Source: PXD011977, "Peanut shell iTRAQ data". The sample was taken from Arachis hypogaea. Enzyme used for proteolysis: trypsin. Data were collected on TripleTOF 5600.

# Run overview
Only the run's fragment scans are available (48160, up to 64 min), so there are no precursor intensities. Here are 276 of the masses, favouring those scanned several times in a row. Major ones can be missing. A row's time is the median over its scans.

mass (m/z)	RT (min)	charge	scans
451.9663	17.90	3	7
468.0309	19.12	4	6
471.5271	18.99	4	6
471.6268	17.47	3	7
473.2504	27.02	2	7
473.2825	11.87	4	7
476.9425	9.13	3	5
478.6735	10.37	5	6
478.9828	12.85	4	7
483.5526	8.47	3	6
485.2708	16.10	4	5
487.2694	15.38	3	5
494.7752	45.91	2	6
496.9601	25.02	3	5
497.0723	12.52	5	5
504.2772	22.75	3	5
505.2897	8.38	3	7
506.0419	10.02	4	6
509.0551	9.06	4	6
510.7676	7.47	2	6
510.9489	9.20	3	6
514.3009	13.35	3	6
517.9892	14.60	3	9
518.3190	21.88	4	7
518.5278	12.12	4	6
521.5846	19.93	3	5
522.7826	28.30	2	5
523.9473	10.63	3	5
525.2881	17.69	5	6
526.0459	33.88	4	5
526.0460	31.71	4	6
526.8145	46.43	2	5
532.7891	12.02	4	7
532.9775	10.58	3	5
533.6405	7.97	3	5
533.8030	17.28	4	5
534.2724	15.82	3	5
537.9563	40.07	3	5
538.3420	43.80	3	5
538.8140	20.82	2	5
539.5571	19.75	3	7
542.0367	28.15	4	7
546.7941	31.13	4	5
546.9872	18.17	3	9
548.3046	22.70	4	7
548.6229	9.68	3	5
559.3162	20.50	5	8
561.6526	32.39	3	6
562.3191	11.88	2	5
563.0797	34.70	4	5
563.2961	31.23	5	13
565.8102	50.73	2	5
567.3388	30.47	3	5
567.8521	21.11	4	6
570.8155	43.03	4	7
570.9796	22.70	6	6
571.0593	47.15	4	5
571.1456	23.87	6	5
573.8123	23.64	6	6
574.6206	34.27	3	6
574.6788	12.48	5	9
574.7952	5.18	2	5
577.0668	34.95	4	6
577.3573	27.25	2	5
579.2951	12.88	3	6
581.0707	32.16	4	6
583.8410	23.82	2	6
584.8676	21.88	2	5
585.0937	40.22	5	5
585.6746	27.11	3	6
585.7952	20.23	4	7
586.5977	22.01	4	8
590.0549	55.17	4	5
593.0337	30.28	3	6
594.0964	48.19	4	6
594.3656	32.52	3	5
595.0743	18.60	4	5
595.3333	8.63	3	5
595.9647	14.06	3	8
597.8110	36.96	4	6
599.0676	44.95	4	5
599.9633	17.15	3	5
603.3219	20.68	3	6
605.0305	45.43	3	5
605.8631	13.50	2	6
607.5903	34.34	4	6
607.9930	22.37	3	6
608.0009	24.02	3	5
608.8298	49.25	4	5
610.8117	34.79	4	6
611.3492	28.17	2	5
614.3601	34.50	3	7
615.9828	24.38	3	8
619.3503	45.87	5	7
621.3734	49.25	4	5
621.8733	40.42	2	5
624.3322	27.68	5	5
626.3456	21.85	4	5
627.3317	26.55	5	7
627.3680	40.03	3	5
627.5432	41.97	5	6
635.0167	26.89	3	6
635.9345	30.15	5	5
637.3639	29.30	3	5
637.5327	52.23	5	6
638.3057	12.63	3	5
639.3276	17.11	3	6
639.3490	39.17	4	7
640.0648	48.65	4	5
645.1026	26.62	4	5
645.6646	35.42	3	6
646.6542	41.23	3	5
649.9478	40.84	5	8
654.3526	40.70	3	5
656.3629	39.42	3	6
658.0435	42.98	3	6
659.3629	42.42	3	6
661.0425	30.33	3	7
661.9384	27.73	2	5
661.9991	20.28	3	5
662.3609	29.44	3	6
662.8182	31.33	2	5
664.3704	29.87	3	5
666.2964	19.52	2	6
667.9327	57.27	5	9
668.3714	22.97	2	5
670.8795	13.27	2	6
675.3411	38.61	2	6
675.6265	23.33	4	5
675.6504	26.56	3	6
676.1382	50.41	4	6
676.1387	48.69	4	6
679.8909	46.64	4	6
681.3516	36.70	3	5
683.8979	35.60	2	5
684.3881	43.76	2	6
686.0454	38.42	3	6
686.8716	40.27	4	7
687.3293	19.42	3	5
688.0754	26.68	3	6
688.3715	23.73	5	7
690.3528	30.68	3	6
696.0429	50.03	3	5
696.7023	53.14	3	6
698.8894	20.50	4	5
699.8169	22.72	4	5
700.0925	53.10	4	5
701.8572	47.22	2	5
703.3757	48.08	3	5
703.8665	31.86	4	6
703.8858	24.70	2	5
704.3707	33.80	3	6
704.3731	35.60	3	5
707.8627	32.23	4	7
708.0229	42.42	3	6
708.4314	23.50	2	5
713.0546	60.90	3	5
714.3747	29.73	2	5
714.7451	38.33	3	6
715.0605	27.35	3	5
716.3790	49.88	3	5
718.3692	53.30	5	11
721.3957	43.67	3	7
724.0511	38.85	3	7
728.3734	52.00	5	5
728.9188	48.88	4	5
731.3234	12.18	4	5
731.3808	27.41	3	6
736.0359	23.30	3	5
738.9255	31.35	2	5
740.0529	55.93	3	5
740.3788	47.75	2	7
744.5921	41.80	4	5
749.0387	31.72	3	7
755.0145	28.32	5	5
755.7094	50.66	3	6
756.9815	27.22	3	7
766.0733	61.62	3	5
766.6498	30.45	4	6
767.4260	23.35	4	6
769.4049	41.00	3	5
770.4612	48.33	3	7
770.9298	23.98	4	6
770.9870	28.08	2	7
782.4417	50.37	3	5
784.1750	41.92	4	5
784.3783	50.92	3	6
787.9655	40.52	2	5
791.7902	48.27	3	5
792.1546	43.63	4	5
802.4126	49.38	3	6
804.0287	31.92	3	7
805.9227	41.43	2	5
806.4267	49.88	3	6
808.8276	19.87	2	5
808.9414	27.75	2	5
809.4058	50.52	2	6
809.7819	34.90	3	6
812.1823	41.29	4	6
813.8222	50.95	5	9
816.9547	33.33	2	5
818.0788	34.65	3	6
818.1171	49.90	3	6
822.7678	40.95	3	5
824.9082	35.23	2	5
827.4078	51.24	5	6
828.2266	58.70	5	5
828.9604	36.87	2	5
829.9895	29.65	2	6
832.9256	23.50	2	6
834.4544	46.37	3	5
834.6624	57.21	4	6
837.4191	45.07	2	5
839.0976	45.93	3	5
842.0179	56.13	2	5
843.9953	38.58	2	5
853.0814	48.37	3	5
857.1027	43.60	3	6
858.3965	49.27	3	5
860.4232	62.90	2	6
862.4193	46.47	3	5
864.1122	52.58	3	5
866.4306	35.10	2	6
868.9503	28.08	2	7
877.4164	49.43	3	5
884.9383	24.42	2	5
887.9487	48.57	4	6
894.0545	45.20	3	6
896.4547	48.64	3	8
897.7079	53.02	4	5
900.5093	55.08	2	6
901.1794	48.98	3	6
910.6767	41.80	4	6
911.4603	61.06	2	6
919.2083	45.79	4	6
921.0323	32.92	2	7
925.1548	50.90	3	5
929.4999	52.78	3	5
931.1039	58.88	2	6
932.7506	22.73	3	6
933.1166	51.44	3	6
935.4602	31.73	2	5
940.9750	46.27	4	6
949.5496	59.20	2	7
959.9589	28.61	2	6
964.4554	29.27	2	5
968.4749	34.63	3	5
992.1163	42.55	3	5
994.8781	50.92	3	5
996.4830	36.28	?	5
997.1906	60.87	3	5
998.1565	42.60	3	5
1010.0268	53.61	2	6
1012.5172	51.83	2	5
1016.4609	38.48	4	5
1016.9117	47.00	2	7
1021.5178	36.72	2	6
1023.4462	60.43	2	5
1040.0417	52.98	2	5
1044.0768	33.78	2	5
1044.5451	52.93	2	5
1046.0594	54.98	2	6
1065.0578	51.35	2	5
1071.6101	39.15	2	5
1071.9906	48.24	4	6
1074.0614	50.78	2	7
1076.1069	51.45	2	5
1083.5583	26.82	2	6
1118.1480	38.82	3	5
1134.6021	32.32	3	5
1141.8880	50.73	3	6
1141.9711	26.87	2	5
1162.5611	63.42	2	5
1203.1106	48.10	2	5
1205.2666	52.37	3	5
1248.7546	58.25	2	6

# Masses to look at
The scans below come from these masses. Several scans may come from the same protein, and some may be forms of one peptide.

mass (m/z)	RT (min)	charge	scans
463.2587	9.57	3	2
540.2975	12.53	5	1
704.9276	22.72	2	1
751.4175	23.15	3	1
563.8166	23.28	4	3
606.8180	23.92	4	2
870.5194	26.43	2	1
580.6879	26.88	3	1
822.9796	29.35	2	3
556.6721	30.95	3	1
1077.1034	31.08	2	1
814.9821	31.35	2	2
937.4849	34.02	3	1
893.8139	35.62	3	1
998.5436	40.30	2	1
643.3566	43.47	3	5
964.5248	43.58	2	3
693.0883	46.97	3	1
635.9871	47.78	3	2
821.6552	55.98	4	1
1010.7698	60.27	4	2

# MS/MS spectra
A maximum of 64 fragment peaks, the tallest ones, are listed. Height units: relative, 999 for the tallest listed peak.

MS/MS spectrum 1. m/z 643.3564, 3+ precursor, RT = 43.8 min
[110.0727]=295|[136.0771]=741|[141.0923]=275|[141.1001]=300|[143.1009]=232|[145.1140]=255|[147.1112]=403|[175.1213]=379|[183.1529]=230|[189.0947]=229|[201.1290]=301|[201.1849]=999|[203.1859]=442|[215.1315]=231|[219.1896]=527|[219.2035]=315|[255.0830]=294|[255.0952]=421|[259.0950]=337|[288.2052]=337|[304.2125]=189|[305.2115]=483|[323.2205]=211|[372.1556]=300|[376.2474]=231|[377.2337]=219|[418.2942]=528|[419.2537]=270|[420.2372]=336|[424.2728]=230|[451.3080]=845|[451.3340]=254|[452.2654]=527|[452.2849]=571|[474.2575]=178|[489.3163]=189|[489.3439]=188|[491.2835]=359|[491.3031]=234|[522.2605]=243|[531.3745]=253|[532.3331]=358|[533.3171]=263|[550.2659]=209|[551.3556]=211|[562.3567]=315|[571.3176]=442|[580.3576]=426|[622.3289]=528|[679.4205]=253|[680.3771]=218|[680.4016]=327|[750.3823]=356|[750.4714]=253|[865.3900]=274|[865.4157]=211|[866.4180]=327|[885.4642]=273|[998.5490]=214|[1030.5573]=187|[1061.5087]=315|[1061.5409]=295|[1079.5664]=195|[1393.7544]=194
Best candidate: (itraq8)-WMQDLTVAVEK(itraq8), 99%
From: Protein SIEVE ELEMENT OCCLUSION B (Ahy_A02g005455, A0A445E770)
Assignments: y1 = 451.3080, y2 = 580.3576, y3 = 679.4205, y4 = 750.4714, y7++ = 532.3331, b1 = 491.2835, b2 = 622.3289, b3 = 750.3823, b4 = 865.4157, b6 = 1079.5664, y2-H2O = 562.3567, b6-H2O = 1061.5409, tag ion = 305.2115

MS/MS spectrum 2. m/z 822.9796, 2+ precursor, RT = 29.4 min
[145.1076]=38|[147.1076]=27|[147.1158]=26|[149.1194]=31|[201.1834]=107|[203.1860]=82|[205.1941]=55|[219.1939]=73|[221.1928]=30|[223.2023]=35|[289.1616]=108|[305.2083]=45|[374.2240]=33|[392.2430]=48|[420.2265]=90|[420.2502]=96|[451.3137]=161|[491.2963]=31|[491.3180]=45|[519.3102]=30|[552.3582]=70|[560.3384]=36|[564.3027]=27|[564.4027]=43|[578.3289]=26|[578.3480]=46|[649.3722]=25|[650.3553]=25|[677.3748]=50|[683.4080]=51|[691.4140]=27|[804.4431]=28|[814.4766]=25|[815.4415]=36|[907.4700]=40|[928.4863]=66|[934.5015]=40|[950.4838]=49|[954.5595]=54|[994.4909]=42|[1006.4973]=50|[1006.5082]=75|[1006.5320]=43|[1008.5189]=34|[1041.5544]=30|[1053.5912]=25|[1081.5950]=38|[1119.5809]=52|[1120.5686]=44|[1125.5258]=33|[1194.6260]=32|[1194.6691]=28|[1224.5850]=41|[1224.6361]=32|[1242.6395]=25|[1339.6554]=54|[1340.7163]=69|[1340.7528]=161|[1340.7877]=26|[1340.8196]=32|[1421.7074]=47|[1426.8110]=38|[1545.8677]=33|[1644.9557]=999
Best candidate: (itraq8)-SVSINEFLK(itraq8), 90%
From: Hyaluronan/mRNA-binding protein domain-containing protein (Ahy_A04g017818, A0A445DC77)
Assignments: y1 = 451.3137, y2 = 564.4027, y5 = 954.5595, b1 = 392.2430, b2 = 491.3180, b3 = 578.3480, b6 = 934.5015, b7 = 1081.5950, b8 = 1194.6691, b3-H2O = 560.3384, a7 = 1053.5912, p-NH3++ = 814.4766

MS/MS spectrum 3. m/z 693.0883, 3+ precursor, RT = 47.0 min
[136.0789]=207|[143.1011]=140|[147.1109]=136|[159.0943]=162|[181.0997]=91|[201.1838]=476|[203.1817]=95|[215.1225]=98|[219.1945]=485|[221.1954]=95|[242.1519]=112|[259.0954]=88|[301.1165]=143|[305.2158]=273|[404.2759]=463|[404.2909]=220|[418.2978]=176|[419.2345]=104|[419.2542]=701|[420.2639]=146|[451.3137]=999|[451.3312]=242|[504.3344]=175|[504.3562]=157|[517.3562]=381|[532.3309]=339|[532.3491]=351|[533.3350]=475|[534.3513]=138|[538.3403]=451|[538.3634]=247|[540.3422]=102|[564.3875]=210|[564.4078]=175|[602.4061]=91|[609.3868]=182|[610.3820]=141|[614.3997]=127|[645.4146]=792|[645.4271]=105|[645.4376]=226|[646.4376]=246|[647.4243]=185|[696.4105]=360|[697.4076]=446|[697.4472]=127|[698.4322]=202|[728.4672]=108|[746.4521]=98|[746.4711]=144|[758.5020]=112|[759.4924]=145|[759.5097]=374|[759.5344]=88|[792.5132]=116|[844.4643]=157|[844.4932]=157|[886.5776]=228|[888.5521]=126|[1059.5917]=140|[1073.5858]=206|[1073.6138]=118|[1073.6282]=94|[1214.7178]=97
Best candidate: (itraq8)-VLQTPTEIVEVLK(itraq8), 99%
From: Protein SIEVE ELEMENT OCCLUSION B (Ahy_A02g005455, A0A445E770)
Assignments: y1 = 451.3137, y2 = 564.4078, y4 = 792.5132, b1 = 404.2759, b2 = 517.3562, b3 = 645.4271, b4 = 746.4711, b7 = 1073.6138, y3-NH3 = 646.4376, b4-H2O = 728.4672

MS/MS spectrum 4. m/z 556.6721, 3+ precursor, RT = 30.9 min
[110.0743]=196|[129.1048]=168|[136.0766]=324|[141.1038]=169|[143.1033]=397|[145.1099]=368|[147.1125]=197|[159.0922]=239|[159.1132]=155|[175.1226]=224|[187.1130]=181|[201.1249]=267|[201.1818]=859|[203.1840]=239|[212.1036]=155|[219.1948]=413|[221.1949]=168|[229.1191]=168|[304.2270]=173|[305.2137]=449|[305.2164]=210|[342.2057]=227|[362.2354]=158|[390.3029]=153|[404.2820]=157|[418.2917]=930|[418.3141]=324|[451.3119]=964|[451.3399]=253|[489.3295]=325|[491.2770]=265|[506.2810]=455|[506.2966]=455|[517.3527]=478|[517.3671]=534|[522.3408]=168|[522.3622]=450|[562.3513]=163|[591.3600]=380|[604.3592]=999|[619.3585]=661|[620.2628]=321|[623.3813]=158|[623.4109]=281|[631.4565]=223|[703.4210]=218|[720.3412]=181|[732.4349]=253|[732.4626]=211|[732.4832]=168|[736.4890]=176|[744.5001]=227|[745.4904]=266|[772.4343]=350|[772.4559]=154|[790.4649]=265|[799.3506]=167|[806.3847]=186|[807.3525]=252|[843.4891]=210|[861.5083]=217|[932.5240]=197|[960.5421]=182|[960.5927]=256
Best candidate: (itraq8)-LADVSAAITAK(itraq8), 50%; (itraq8)-LADVSAALTAK(itraq8), 50%
Leucine and isoleucine cannot be told apart here.
From: Very-long-chain 3-oxoacyl-CoA reductase (Ahy_B10g101737, A0A444X096)
Assignments for the first candidate: y1 = 451.3119, y2 = 522.3622, y3 = 623.4109, y4 = 736.4890, b1 = 418.2917, b2 = 489.3295, b3 = 604.3592, b4 = 703.4210, b5 = 790.4649, b6 = 861.5083, b7 = 932.5240, b5-H2O = 772.4559, b6-H2O = 843.4891, a1 = 390.3029, tag ion = 305.2137

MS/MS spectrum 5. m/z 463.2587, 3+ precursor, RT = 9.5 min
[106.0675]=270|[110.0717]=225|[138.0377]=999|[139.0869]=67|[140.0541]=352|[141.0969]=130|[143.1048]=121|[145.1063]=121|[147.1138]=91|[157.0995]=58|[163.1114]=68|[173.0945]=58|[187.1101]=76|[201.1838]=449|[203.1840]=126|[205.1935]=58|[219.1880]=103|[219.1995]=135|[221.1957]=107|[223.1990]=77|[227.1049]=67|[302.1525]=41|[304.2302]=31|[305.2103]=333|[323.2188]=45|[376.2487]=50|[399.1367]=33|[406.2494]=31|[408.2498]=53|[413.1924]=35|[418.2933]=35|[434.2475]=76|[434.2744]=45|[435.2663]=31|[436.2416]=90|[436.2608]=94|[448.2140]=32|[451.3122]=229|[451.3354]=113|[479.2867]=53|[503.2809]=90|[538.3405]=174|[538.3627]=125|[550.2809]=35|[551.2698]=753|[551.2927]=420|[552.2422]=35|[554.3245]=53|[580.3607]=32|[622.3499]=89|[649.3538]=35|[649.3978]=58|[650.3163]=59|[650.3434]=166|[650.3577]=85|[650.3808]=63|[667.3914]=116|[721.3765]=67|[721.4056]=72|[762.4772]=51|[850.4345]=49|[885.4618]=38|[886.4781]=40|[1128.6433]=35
Best candidate: (itraq8)-MDVAESK(itraq8), 90%
From: SHSP domain-containing protein (Ahy_B07g088599, A0A444YEY7)
Assignments: y1 = 451.3122, y2 = 538.3405, y3 = 667.3914, b1 = 436.2608, b2 = 551.2698, b3 = 650.3434, b4 = 721.3765, b5 = 850.4345, y3-NH3 = 650.3577, y4-NH3 = 721.4056, a1 = 408.2498, a3 = 622.3499, tag ion = 305.2103

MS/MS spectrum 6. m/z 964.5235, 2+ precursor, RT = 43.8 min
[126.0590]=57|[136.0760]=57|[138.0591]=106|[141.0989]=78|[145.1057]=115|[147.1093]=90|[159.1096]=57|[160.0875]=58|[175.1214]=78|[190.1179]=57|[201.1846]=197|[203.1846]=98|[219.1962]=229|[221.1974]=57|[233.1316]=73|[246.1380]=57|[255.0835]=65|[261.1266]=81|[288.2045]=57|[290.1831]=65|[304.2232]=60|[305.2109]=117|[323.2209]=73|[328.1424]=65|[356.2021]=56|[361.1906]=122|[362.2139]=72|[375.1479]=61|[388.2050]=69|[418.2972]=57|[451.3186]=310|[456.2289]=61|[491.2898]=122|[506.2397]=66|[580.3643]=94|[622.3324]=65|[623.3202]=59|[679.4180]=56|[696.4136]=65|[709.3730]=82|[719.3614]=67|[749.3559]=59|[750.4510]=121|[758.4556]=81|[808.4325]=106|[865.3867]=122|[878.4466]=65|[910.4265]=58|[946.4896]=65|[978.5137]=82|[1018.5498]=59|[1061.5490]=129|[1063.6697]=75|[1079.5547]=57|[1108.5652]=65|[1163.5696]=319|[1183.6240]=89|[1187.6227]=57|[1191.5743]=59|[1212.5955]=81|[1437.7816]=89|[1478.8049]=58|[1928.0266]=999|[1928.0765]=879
Same neutral mass as scan 1, at another charge and at about the same time. The peaks in common include scan 1's b1, b2, b6, y1, y2 and y3.
Best candidate: (itraq8)-WMQDLTVAVEK(itraq8), 90%
From: Protein SIEVE ELEMENT OCCLUSION B (Ahy_A02g005455, A0A445E770)
Assignments: y1 = 451.3186, y2 = 580.3643, y3 = 679.4180, y7 = 1063.6697, y10 = 1437.7816, b1 = 491.2898, b2 = 622.3324, b5 = 978.5137, b6 = 1079.5547, b6-H2O = 1061.5490, p = 1928.0765, tag ion = 305.2109

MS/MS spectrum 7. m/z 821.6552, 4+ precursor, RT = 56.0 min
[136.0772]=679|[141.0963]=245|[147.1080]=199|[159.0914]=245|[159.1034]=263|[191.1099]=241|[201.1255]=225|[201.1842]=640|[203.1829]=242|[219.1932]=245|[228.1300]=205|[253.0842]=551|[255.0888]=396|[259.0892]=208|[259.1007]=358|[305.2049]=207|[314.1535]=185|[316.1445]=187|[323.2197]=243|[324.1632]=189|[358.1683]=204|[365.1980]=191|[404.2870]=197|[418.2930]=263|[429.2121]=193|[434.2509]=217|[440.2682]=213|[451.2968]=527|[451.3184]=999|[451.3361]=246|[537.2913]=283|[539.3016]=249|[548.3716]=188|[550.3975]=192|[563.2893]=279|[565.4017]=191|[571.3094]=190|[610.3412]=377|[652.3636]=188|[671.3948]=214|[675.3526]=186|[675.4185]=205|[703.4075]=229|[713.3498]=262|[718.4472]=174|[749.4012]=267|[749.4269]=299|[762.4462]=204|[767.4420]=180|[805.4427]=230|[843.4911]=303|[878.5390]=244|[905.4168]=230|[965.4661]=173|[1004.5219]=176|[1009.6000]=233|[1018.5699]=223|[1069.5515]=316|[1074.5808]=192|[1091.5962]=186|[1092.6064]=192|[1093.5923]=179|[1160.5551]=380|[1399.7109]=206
Best candidate: (itraq8)-EEYFSEALYTFDIGQNDITAGYK(itraq8) via the M+1 peak, 55%; (itraq8)-EEYFSEALYTFDIGQN(deam)DITAGYK(itraq8), 5%; something unlisted, 40%
The extra dalton could be deamidation or an isotope peak.
From: GDSL esterase/lipase (Ahy_A03g010634, A0A445DMZ9), if the peptide is right
Assignments for the first candidate: y1 = 451.3184, y3 = 671.3948, y5 = 843.4911, b1 = 434.2509, b2 = 563.2893, b7 = 1160.5551, imm(Y) = 136.0772

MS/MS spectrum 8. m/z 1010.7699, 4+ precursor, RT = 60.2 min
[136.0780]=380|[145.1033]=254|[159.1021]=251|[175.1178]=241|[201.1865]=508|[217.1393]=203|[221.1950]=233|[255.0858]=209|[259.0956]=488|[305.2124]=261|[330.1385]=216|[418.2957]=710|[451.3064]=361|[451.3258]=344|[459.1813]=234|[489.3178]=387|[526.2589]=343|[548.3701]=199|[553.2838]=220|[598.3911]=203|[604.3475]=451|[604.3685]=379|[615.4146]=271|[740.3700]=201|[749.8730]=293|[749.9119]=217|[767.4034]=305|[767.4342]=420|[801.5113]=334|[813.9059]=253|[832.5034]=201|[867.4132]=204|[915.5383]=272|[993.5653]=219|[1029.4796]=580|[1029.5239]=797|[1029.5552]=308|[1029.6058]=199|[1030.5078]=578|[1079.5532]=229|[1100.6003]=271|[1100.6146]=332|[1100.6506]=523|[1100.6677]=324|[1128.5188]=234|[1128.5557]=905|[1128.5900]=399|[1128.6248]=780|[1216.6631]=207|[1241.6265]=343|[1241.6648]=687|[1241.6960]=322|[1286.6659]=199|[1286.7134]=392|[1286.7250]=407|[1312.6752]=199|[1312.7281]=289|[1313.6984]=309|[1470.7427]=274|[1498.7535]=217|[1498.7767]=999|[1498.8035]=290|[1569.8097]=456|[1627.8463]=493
Best candidate: (itraq8)-IADYFDVIAGTSTGGLITAMLGAPDANANNPRPK(itraq8), 90%
From: Patatin (Ahy_Scaffold1g107416, A0A444WVN5)
Assignments: y1 = 451.3258, y2 = 548.3701, y4 = 801.5113, y6 = 1029.6058, y7 = 1100.6506, b1 = 418.2957, b3 = 604.3685, b4 = 767.4342, b6 = 1029.5239, b7 = 1128.5900, b8 = 1241.6648, b9 = 1312.7281, a7 = 1100.6003, imm(Y) = 136.0780, tag ion = 305.2124

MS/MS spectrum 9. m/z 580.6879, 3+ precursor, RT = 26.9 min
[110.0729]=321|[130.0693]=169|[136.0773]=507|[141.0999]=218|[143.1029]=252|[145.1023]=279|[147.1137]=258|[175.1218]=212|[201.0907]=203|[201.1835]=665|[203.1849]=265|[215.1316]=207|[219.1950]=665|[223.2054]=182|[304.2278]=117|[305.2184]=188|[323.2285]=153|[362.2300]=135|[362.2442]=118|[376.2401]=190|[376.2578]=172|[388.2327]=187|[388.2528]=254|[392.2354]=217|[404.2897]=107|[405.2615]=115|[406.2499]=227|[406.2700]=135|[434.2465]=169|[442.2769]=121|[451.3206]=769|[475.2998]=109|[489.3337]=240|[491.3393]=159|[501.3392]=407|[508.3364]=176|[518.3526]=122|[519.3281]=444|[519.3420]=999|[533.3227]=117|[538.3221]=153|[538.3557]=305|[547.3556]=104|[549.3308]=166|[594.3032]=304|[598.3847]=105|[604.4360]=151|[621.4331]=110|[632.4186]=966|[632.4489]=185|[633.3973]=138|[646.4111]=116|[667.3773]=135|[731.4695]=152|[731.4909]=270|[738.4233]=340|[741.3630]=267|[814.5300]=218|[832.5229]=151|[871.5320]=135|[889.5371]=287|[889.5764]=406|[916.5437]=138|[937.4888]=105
Best candidate: (itraq8)-TLIVTGLAESK(itraq8), 99%
From: peptidylprolyl isomerase (Ahy_B05g075808, A0A444Z235)
Assignments: y1 = 451.3206, y2 = 538.3557, y4 = 738.4233, b2 = 519.3420, b3 = 632.4186, b4 = 731.4909, b6 = 889.5764, b2-H2O = 501.3392, b5-H2O = 814.5300, a3 = 604.4360

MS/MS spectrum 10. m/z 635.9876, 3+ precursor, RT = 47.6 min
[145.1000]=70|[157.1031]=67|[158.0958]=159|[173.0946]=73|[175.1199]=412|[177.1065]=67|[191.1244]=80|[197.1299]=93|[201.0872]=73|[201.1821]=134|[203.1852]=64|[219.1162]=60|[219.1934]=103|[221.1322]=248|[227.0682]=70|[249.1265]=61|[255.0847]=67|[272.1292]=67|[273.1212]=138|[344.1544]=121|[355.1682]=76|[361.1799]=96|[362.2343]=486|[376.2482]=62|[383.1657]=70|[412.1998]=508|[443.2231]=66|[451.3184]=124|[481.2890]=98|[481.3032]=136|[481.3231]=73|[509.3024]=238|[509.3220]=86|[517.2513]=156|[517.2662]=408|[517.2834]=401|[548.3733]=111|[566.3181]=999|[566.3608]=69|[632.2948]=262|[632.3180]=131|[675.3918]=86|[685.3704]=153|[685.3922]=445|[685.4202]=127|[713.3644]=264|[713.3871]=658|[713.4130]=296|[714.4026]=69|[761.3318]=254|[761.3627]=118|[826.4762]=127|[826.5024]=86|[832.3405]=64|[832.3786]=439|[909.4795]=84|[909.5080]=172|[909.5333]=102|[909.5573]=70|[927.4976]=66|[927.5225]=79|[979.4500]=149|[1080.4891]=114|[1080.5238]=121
Best candidate: (itraq8)-GFGFITFAEDGVADR, 99%
From: RRM domain-containing protein (Ahy_A09g043591, A0A445BIM5)
Assignments: y1 = 175.1199, y3 = 361.1799, y5 = 517.2662, y6 = 632.2948, y7 = 761.3318, y8 = 832.3786, y9 = 979.4500, y10 = 1080.4891, b1 = 362.2343, b2 = 509.3024, b3 = 566.3181, b4 = 713.3871, b5 = 826.4762, b6 = 927.5225, y2-NH3 = 273.1212, y3-NH3 = 344.1544, y4-NH3 = 443.2231, b6-H2O = 909.5080, a2 = 481.3032, a4 = 685.3922, int. AE = 201.0872

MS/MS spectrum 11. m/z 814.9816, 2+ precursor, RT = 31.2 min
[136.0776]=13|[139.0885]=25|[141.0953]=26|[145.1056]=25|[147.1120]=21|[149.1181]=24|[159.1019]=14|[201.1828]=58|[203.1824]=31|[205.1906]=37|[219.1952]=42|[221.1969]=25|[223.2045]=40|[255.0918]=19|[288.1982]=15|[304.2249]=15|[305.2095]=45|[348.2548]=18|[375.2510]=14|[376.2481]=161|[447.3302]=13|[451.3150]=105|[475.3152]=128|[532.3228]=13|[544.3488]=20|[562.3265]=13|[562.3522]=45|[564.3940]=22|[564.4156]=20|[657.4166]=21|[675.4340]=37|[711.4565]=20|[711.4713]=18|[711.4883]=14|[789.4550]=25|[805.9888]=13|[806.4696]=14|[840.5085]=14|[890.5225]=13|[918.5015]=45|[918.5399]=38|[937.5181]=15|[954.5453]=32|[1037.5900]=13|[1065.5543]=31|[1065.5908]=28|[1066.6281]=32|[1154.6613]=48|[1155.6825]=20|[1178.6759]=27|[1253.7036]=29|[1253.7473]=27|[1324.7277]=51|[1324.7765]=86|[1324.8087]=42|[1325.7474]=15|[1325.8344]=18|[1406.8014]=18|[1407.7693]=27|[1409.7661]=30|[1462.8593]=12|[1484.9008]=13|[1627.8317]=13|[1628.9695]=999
Best candidate: (itraq8)-AVSINEFLK(itraq8), 99%
From: a variant or close relative of Hyaluronan/mRNA-binding protein domain-containing protein (Ahy_A04g017818, A0A445DC77)
Assignments: y1 = 451.3150, y2 = 564.3940, y3 = 711.4713, y4 = 840.5085, y5 = 954.5453, y7 = 1154.6613, y8 = 1253.7473, b1 = 376.2481, b2 = 475.3152, b3 = 562.3522, b4 = 675.4340, b6 = 918.5015, b7 = 1065.5908, b8 = 1178.6759, y5-NH3 = 937.5181, b3-H2O = 544.3488, b4-H2O = 657.4166, a1 = 348.2548, a2 = 447.3302, a6 = 890.5225, a7 = 1037.5900, p-H2O++ = 805.9888, p-NH3++ = 806.4696, p = 1628.9695, tag ion = 305.2095

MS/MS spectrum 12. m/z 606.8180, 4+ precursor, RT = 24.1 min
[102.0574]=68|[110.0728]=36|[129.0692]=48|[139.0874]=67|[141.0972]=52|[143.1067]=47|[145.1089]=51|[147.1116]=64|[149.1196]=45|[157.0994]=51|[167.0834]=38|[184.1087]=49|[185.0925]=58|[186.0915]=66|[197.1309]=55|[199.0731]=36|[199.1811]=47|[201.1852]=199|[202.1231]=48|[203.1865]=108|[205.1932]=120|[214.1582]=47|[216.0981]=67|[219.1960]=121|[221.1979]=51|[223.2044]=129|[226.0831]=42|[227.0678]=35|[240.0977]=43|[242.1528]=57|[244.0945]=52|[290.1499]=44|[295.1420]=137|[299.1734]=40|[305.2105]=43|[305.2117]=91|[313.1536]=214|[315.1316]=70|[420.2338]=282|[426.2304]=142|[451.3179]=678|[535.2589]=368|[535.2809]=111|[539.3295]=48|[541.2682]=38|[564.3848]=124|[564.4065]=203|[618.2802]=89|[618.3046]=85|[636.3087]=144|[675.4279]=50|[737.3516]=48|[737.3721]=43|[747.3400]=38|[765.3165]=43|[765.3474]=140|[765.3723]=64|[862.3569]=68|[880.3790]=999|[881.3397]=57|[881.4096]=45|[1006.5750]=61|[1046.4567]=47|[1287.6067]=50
Best candidate: (itraq8)-DDTEDPSQLIANEQLK(itraq8), 99%
From: Hyaluronan/mRNA-binding protein domain-containing protein (Ahy_A04g017818, A0A445DC77)
Assignments: y1 = 451.3179, y2 = 564.4065, y6 = 1006.5750, b1 = 420.2338, b2 = 535.2589, b3 = 636.3087, b4 = 765.3474, b5 = 880.3790, y3-NH3 = 675.4279, b3-H2O = 618.3046, b4-H2O = 747.3400, b5-H2O = 862.3569, b7-H2O = 1046.4567, b9-H2O = 1287.6067, a4 = 737.3516, int. PS = 185.0925, int. SQ = 216.0981, int. PSQL = 426.2304, tag ion = 305.2105

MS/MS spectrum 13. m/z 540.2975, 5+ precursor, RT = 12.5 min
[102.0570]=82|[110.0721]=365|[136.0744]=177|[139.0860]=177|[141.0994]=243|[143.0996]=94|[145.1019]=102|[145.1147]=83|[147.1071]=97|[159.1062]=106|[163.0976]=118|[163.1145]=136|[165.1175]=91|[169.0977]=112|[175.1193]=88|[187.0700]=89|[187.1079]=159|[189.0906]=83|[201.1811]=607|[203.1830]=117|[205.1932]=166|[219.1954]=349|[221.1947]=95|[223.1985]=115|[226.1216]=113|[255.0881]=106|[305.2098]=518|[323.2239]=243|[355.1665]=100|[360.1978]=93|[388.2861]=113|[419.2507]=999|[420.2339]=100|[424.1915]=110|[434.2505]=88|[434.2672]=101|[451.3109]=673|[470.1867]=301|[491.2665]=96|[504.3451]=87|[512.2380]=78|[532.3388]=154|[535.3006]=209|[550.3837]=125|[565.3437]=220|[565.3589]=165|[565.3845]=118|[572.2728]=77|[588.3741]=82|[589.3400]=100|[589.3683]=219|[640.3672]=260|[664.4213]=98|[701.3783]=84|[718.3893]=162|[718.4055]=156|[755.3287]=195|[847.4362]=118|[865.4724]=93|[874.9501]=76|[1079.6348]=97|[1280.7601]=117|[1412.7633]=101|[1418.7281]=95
Best candidate: (itraq8)-NLGEEK(itraq8)PAGEDVADVNK(itraq8), 99%
From: Hyaluronan/mRNA-binding protein domain-containing protein (Ahy_A04g017818, A0A445DC77)
Assignments: y1 = 451.3109, y2 = 565.3589, y3 = 664.4213, y11 = 1418.7281, b1 = 419.2507, b2 = 532.3388, b3 = 589.3683, b4 = 718.4055, b5 = 847.4362, b6++ = 640.3672, b11++ = 874.9501, b4-NH3 = 701.3783, a2 = 504.3451, tag ion = 305.2098

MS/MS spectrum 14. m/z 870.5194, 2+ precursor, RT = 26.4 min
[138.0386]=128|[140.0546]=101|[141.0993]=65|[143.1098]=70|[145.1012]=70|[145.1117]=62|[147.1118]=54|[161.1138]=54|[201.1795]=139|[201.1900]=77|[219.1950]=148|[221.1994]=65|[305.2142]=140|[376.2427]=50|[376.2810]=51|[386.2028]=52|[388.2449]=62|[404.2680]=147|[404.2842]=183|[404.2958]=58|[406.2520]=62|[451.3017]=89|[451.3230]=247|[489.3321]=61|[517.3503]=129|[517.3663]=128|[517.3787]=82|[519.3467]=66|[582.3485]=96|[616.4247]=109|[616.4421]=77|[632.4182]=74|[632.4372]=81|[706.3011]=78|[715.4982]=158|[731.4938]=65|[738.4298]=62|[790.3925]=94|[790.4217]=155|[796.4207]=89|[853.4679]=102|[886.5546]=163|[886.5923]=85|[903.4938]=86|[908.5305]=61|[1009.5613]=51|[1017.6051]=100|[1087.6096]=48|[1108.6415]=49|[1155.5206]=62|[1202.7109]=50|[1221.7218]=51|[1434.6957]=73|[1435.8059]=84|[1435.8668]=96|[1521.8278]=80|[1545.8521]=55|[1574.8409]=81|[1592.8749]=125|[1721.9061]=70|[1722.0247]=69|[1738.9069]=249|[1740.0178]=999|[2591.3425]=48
Same neutral mass as scan 9, in a different charge state and at about the same time. The peaks in common include that scan's b2, b4, y1 and y4.
Best candidate: (itraq8)-TLIVTGLAESK(itraq8), 90%
From: peptidylprolyl isomerase (Ahy_B05g075808, A0A444Z235)
Assignments: y1 = 451.3230, y4 = 738.4298, y6 = 908.5305, y8 = 1108.6415, y9 = 1221.7218, b2 = 519.3467, b3 = 632.4372, b4 = 731.4938, b9 = 1202.7109

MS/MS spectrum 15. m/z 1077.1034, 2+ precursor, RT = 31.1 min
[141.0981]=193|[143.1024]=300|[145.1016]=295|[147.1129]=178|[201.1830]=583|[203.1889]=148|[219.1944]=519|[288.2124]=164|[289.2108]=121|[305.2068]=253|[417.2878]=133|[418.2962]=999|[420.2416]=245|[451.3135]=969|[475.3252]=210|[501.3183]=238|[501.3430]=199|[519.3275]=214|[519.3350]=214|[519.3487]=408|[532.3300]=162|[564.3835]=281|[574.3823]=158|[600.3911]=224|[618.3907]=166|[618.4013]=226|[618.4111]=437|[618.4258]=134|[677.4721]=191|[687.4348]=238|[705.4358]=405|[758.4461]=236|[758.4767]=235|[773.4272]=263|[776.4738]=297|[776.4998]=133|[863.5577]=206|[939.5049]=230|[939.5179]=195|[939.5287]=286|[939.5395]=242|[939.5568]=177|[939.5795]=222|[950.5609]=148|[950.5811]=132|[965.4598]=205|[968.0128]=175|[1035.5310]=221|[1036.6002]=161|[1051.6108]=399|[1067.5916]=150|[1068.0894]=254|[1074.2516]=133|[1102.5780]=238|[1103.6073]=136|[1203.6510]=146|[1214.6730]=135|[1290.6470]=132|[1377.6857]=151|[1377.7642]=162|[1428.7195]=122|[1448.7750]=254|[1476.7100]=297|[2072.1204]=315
Best candidate: (itraq8)-LTVSAYYTSGEIIK(itraq8), 99%
From: Legume lectin domain-containing protein (Ahy_B09g098661, A0A444XRU7)
Assignments: y1 = 451.3135, y3 = 677.4721, y5 = 863.5577, y6 = 950.5811, y7 = 1051.6108, y8 = 1214.6730, y9 = 1377.7642, y10 = 1448.7750, b1 = 418.2962, b2 = 519.3487, b3 = 618.4111, b4 = 705.4358, b5 = 776.4738, b6 = 939.5395, b8 = 1203.6510, b2-H2O = 501.3430, b3-H2O = 600.3911, b4-H2O = 687.4348, b5-H2O = 758.4767, p-H2O++ = 1068.0894

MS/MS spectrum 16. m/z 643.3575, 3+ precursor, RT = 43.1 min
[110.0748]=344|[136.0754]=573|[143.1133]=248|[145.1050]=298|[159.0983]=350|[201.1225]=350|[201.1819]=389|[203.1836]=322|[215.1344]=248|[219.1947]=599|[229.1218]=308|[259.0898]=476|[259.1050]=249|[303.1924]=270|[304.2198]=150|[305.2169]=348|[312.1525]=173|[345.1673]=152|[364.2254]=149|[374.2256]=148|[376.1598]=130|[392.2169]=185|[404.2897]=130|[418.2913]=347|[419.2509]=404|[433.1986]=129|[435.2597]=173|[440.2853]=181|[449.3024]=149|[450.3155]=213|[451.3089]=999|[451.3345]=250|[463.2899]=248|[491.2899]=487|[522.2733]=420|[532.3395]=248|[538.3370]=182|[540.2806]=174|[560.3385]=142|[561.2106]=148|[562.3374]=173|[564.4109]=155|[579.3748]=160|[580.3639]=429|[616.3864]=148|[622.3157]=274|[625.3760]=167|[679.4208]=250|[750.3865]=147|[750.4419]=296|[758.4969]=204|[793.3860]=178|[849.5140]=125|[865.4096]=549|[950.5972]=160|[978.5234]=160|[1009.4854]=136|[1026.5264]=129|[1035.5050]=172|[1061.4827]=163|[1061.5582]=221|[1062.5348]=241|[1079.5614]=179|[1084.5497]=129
Same precursor as scan 1. Recurring here: scan 1's b1, b3, b4, b6, y2, y3 and y7++.
Best candidate: (itraq8)-WMQDLTVAVEK(itraq8), 99%
From: Protein SIEVE ELEMENT OCCLUSION B (Ahy_A02g005455, A0A445E770)
Assignments: y2 = 580.3639, y3 = 679.4208, y6 = 950.5972, y7++ = 532.3395, b1 = 491.2899, b3 = 750.3865, b4 = 865.4096, b6 = 1079.5614, b6-H2O = 1061.5582, b6-NH3 = 1062.5348, a1 = 463.2899

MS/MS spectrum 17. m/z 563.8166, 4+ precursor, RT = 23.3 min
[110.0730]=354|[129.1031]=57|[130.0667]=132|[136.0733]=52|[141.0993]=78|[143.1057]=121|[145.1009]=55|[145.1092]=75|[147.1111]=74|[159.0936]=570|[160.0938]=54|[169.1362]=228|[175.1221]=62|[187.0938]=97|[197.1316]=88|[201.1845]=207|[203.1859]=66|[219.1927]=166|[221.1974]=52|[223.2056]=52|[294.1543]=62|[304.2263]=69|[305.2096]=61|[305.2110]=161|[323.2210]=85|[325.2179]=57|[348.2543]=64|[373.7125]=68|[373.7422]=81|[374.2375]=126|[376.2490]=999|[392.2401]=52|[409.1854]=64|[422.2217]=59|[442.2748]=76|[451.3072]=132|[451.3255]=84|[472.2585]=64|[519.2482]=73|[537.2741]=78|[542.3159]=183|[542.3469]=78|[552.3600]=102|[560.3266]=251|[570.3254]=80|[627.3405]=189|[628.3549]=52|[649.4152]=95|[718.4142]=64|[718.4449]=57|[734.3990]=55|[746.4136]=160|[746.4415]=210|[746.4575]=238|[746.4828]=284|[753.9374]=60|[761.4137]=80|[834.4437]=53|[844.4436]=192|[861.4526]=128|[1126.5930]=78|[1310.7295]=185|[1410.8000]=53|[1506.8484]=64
Best candidate: (itraq8)-APSWPVGVDGVHPPTK(itraq8), 99%
From: DhaL domain-containing protein (Ahy_B05g075609, A0A444Z1J4)
Assignments: y1 = 451.3255, y2 = 552.3600, y3 = 649.4152, y3++ = 325.2179, y4 = 746.4828, y4++ = 373.7422, y5++ = 442.2748, y10 = 1310.7295, y12 = 1506.8484, y12++ = 753.9374, b1 = 376.2490, b3 = 560.3266, b4 = 746.4136, b3-H2O = 542.3159, a1 = 348.2543, a4 = 718.4142, int. GVH = 294.1543, int. DGVH = 409.1854, imm(H) = 110.0730, imm(W) = 159.0936, tag ion = 305.2110

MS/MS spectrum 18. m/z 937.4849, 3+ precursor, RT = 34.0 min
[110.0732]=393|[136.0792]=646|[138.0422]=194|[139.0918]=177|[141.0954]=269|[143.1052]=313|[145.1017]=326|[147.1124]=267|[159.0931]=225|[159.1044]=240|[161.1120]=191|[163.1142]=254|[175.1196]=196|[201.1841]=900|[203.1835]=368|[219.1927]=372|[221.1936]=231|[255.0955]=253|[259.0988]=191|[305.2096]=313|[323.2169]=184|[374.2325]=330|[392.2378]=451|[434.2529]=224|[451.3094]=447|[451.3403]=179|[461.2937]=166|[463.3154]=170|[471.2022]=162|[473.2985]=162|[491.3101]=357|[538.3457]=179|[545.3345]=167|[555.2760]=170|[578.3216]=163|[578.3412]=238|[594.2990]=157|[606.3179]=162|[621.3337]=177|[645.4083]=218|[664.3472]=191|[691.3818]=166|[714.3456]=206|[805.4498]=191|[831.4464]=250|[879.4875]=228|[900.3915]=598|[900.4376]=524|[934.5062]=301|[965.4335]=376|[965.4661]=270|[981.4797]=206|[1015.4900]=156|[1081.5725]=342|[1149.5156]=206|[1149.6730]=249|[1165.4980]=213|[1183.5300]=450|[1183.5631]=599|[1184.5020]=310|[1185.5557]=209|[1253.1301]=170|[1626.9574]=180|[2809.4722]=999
Best candidate: (itraq8)-SVSINEFLK(itraq8)PADGEVYYGGR via the M+1 peak, 90%
From: Hyaluronan/mRNA-binding protein domain-containing protein (Ahy_A04g017818, A0A445DC77)
Assignments: y1 = 175.1196, y6 = 714.3456, y11 = 1183.5300, b1 = 392.2378, b2 = 491.3101, b3 = 578.3412, b6 = 934.5062, b7 = 1081.5725, b9 = 1626.9574, b2-H2O = 473.2985, a2 = 463.3154, p = 2809.4722, tag ion = 305.2096

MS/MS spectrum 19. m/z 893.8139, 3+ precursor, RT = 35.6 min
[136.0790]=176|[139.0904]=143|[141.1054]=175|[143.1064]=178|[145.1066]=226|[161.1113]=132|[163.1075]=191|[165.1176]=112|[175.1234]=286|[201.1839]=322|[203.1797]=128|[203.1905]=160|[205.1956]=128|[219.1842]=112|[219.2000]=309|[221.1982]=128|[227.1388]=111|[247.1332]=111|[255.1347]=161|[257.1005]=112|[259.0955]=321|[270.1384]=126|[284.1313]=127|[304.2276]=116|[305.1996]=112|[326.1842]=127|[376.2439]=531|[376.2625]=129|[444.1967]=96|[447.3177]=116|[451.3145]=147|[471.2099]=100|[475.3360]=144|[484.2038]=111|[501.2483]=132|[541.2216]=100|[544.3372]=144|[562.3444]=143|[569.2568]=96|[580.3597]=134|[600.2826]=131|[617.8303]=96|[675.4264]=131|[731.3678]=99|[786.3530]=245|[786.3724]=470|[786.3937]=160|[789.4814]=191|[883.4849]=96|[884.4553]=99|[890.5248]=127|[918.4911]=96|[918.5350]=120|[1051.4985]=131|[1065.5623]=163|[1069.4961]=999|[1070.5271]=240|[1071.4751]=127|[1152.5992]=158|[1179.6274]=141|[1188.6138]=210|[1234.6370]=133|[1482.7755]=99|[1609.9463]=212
Against scan 11, the neutral mass is about 1050.47 Da heavier. The peaks in common include that scan's b1, b3 and b4.
Best candidate: (itraq8)-AVSINEFLK(itraq8)PADGEVYYR, 90%
From: a variant or close relative of Hyaluronan/mRNA-binding protein domain-containing protein (Ahy_A04g017818, A0A445DC77)
Assignments: y3 = 501.2483, y6 = 786.3724, y9 = 1069.4961, y17++ = 1152.5992, b1 = 376.2439, b3 = 562.3444, b4 = 675.4264, b5 = 789.4814, b6 = 918.5350, b7 = 1065.5623, y9-H2O = 1051.4985, b3-H2O = 544.3372, a2 = 447.3177, int. PADGEV = 569.2568

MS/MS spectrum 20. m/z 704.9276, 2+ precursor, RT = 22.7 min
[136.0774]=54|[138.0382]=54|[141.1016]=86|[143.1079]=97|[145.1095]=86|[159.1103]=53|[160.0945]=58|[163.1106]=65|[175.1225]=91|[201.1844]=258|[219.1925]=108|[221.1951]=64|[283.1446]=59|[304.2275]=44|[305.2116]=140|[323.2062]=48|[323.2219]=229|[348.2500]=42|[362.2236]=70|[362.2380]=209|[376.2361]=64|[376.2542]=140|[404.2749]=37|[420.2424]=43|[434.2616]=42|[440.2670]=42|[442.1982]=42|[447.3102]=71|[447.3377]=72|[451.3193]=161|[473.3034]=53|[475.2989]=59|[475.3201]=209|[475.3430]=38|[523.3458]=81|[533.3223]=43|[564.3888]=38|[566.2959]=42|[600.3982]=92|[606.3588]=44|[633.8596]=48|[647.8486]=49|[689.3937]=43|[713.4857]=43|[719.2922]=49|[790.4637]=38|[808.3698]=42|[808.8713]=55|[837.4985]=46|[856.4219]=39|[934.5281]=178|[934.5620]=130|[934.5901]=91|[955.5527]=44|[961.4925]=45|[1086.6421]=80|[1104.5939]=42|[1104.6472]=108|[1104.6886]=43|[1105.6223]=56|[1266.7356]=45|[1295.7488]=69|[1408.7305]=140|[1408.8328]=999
Best candidate: (ac)-K(itraq8)PVSEAK(itraq8), 45%; something unlisted, 55%
From: Transposase MuDR plant domain-containing protein (Ahy_B04g070792, A0A444ZJ30), if the peptide is right
Assignments: y1 = 451.3193, y5 = 837.4985, y6 = 934.5620, b1 = 475.3201, tag ion = 305.2116

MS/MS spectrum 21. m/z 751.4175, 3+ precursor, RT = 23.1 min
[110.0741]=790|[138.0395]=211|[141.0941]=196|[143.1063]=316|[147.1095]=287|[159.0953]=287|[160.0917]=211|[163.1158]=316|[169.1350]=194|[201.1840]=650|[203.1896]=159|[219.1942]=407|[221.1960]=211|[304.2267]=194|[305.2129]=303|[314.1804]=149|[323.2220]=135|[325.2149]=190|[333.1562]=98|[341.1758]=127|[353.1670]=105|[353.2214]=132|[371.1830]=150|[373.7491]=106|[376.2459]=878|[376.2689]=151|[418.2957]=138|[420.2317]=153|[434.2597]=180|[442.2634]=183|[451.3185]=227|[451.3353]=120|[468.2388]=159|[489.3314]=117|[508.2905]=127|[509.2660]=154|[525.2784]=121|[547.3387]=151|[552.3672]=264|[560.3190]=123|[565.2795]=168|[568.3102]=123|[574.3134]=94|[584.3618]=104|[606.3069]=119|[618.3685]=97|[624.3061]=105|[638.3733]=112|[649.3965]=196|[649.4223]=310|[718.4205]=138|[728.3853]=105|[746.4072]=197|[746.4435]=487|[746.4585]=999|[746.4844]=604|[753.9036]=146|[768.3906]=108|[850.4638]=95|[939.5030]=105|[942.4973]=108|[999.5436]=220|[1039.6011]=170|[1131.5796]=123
The same neutral mass as scan 17, in a different charge state and at about the same time. The peaks in common include that scan's b1, b3, b4, y1, y2, y3, y3++ and y5++.
Best candidate: (itraq8)-APSWPVGVDGVHPPTK(itraq8), 99%
From: DhaL domain-containing protein (Ahy_B05g075609, A0A444Z1J4)
Assignments: y1 = 451.3185, y2 = 552.3672, y3 = 649.4223, y3++ = 325.2149, y4 = 746.4585, y5++ = 442.2634, y7 = 1039.6011, b1 = 376.2459, b3 = 560.3190, b4 = 746.4072, b7 = 999.5436, b12++ = 753.9036, b4-H2O = 728.3853, int. PVGVD = 468.2388, int. PSWPVG = 624.3061, imm(H) = 110.0741

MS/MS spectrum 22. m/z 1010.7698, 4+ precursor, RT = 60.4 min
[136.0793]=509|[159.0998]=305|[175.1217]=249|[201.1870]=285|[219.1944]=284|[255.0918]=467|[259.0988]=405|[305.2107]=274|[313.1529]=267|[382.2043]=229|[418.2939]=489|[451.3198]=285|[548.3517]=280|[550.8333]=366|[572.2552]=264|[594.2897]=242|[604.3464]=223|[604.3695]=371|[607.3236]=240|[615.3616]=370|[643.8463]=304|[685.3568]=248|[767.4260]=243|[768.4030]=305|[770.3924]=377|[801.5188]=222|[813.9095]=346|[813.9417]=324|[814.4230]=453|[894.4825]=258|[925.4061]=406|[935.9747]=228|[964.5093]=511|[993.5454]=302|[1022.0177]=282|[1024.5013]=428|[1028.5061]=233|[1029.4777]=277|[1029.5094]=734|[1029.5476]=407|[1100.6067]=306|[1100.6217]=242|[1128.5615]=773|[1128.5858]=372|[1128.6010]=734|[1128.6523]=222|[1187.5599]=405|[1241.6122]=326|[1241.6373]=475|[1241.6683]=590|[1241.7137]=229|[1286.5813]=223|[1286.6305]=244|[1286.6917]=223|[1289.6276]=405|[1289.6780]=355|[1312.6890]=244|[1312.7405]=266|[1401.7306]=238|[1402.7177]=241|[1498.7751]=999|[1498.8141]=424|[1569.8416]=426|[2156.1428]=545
The same precursor as scan 8 and at about the same time. Recurring here: that scan's b1, b3, b4, b6, b7, b8, y1 and y4.
Best candidate: (itraq8)-IADYFDVIAGTSTGGLITAMLGAPDANANNPRPK(itraq8), 90%
From: Patatin (Ahy_Scaffold1g107416, A0A444WVN5)
Assignments: y1 = 451.3198, y4 = 801.5188, y7++ = 550.8333, b1 = 418.2939, b3 = 604.3695, b4 = 767.4260, b6 = 1029.5094, b7 = 1128.5858, b8 = 1241.6683, b9 = 1312.6890, tag ion = 305.2107

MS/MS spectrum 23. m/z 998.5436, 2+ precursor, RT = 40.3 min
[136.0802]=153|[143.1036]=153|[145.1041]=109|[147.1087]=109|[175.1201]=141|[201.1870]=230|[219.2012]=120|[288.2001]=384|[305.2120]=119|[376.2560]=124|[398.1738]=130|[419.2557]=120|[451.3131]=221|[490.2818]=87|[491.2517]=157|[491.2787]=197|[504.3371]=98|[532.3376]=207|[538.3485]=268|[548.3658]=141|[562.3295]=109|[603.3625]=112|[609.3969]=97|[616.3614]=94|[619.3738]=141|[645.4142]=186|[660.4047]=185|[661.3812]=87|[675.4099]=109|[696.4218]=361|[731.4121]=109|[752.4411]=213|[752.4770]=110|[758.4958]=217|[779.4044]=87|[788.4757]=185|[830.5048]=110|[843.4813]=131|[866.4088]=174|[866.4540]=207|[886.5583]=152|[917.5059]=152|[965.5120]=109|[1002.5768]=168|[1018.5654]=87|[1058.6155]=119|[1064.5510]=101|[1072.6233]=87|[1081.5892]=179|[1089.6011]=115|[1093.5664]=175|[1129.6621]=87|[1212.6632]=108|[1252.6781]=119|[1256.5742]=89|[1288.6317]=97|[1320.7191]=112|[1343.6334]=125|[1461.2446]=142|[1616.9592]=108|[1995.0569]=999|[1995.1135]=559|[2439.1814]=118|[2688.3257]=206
Best candidate: (itraq8)-ADAIIEYYPFGK(itraq8) via the M+1 peak, 55%; something unlisted, 45%
From: Protein SIEVE ELEMENT OCCLUSION B (Ahy_A02g005455, A0A445E770), if the peptide is right
Assignments: y1 = 451.3131, y8 = 1320.7191, b1 = 376.2560, b2 = 491.2787, b4 = 675.4099, b5 = 788.4757, p = 1995.1135, tag ion = 305.2120

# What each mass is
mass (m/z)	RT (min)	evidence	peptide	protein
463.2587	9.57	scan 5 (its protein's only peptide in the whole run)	(itraq8)-MDVAESK(itraq8)	SHSP domain-containing protein (A0A444YEY7) (rests on one peptide)
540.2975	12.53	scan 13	(itraq8)-NLGEEK(itraq8)PAGEDVADVNK(itraq8)	Hyaluronan/mRNA-binding protein domain-containing protein (A0A445DC77)
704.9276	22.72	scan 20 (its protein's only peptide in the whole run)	(ac)-K(itraq8)PVSEAK(itraq8) (only a guess)	Transposase MuDR plant domain-containing protein (A0A444ZJ30), if the peptide is right (rests on one peptide)
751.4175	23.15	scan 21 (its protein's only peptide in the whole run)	(itraq8)-APSWPVGVDGVHPPTK(itraq8)	DhaL domain-containing protein (A0A444Z1J4) (rests on one peptide)
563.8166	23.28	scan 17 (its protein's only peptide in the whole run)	(itraq8)-APSWPVGVDGVHPPTK(itraq8)	DhaL domain-containing protein (A0A444Z1J4) (rests on one peptide)
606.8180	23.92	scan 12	(itraq8)-DDTEDPSQLIANEQLK(itraq8)	Hyaluronan/mRNA-binding protein domain-containing protein (A0A445DC77)
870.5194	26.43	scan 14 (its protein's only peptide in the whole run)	(itraq8)-TLIVTGLAESK(itraq8)	peptidylprolyl isomerase (A0A444Z235) (rests on one peptide)
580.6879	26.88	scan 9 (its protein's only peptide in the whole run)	(itraq8)-TLIVTGLAESK(itraq8)	peptidylprolyl isomerase (A0A444Z235) (rests on one peptide)
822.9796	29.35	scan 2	(itraq8)-SVSINEFLK(itraq8)	Hyaluronan/mRNA-binding protein domain-containing protein (A0A445DC77)
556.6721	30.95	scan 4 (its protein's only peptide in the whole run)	(itraq8)-LADVSAAITAK(itraq8) (I or L uncertain)	Very-long-chain 3-oxoacyl-CoA reductase (A0A444X096) (rests on one peptide)
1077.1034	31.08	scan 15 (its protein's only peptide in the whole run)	(itraq8)-LTVSAYYTSGEIIK(itraq8)	Legume lectin domain-containing protein (A0A444XRU7) (rests on one peptide)
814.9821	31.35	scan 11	(itraq8)-AVSINEFLK(itraq8)	a variant or close relative of Hyaluronan/mRNA-binding protein domain-containing protein (A0A445DC77)
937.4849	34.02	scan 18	(itraq8)-SVSINEFLK(itraq8)PADGEVYYGGR via the M+1 peak	Hyaluronan/mRNA-binding protein domain-containing protein (A0A445DC77)
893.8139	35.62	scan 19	(itraq8)-AVSINEFLK(itraq8)PADGEVYYR	a variant or close relative of Hyaluronan/mRNA-binding protein domain-containing protein (A0A445DC77)
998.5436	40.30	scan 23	(itraq8)-ADAIIEYYPFGK(itraq8) via the M+1 peak (uncertain)	Protein SIEVE ELEMENT OCCLUSION B (A0A445E770), if the peptide is right
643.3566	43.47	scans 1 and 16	(itraq8)-WMQDLTVAVEK(itraq8)	Protein SIEVE ELEMENT OCCLUSION B (A0A445E770)
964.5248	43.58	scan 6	(itraq8)-WMQDLTVAVEK(itraq8)	Protein SIEVE ELEMENT OCCLUSION B (A0A445E770)
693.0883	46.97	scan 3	(itraq8)-VLQTPTEIVEVLK(itraq8)	Protein SIEVE ELEMENT OCCLUSION B (A0A445E770)
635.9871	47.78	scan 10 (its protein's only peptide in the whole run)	(itraq8)-GFGFITFAEDGVADR	RRM domain-containing protein (A0A445BIM5) (rests on one peptide)
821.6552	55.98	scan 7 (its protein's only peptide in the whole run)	(itraq8)-EEYFSEALYTFDIGQNDITAGYK(itraq8) via the M+1 peak (uncertain)	GDSL esterase/lipase (A0A445DMZ9), if the peptide is right (rests on one peptide)
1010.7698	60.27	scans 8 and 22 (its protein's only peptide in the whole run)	(itraq8)-IADYFDVIAGTSTGGLITAMLGAPDANANNPRPK(itraq8)	Patatin (A0A444WVN5) (rests on one peptide)

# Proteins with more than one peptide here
- Scans 1, 3, 6 and 16: 2 peptides of Protein SIEVE ELEMENT OCCLUSION B (Ahy_A02g005455, A0A445E770). These scans cover residues 288-300 and 502-512 of its 696 residues. Scan 23 may belong here too.
- Scans 2, 11, 12, 13, 18 and 19: 6 peptides of Hyaluronan/mRNA-binding protein domain-containing protein (Ahy_A04g017818, A0A445DC77) or of its close relatives.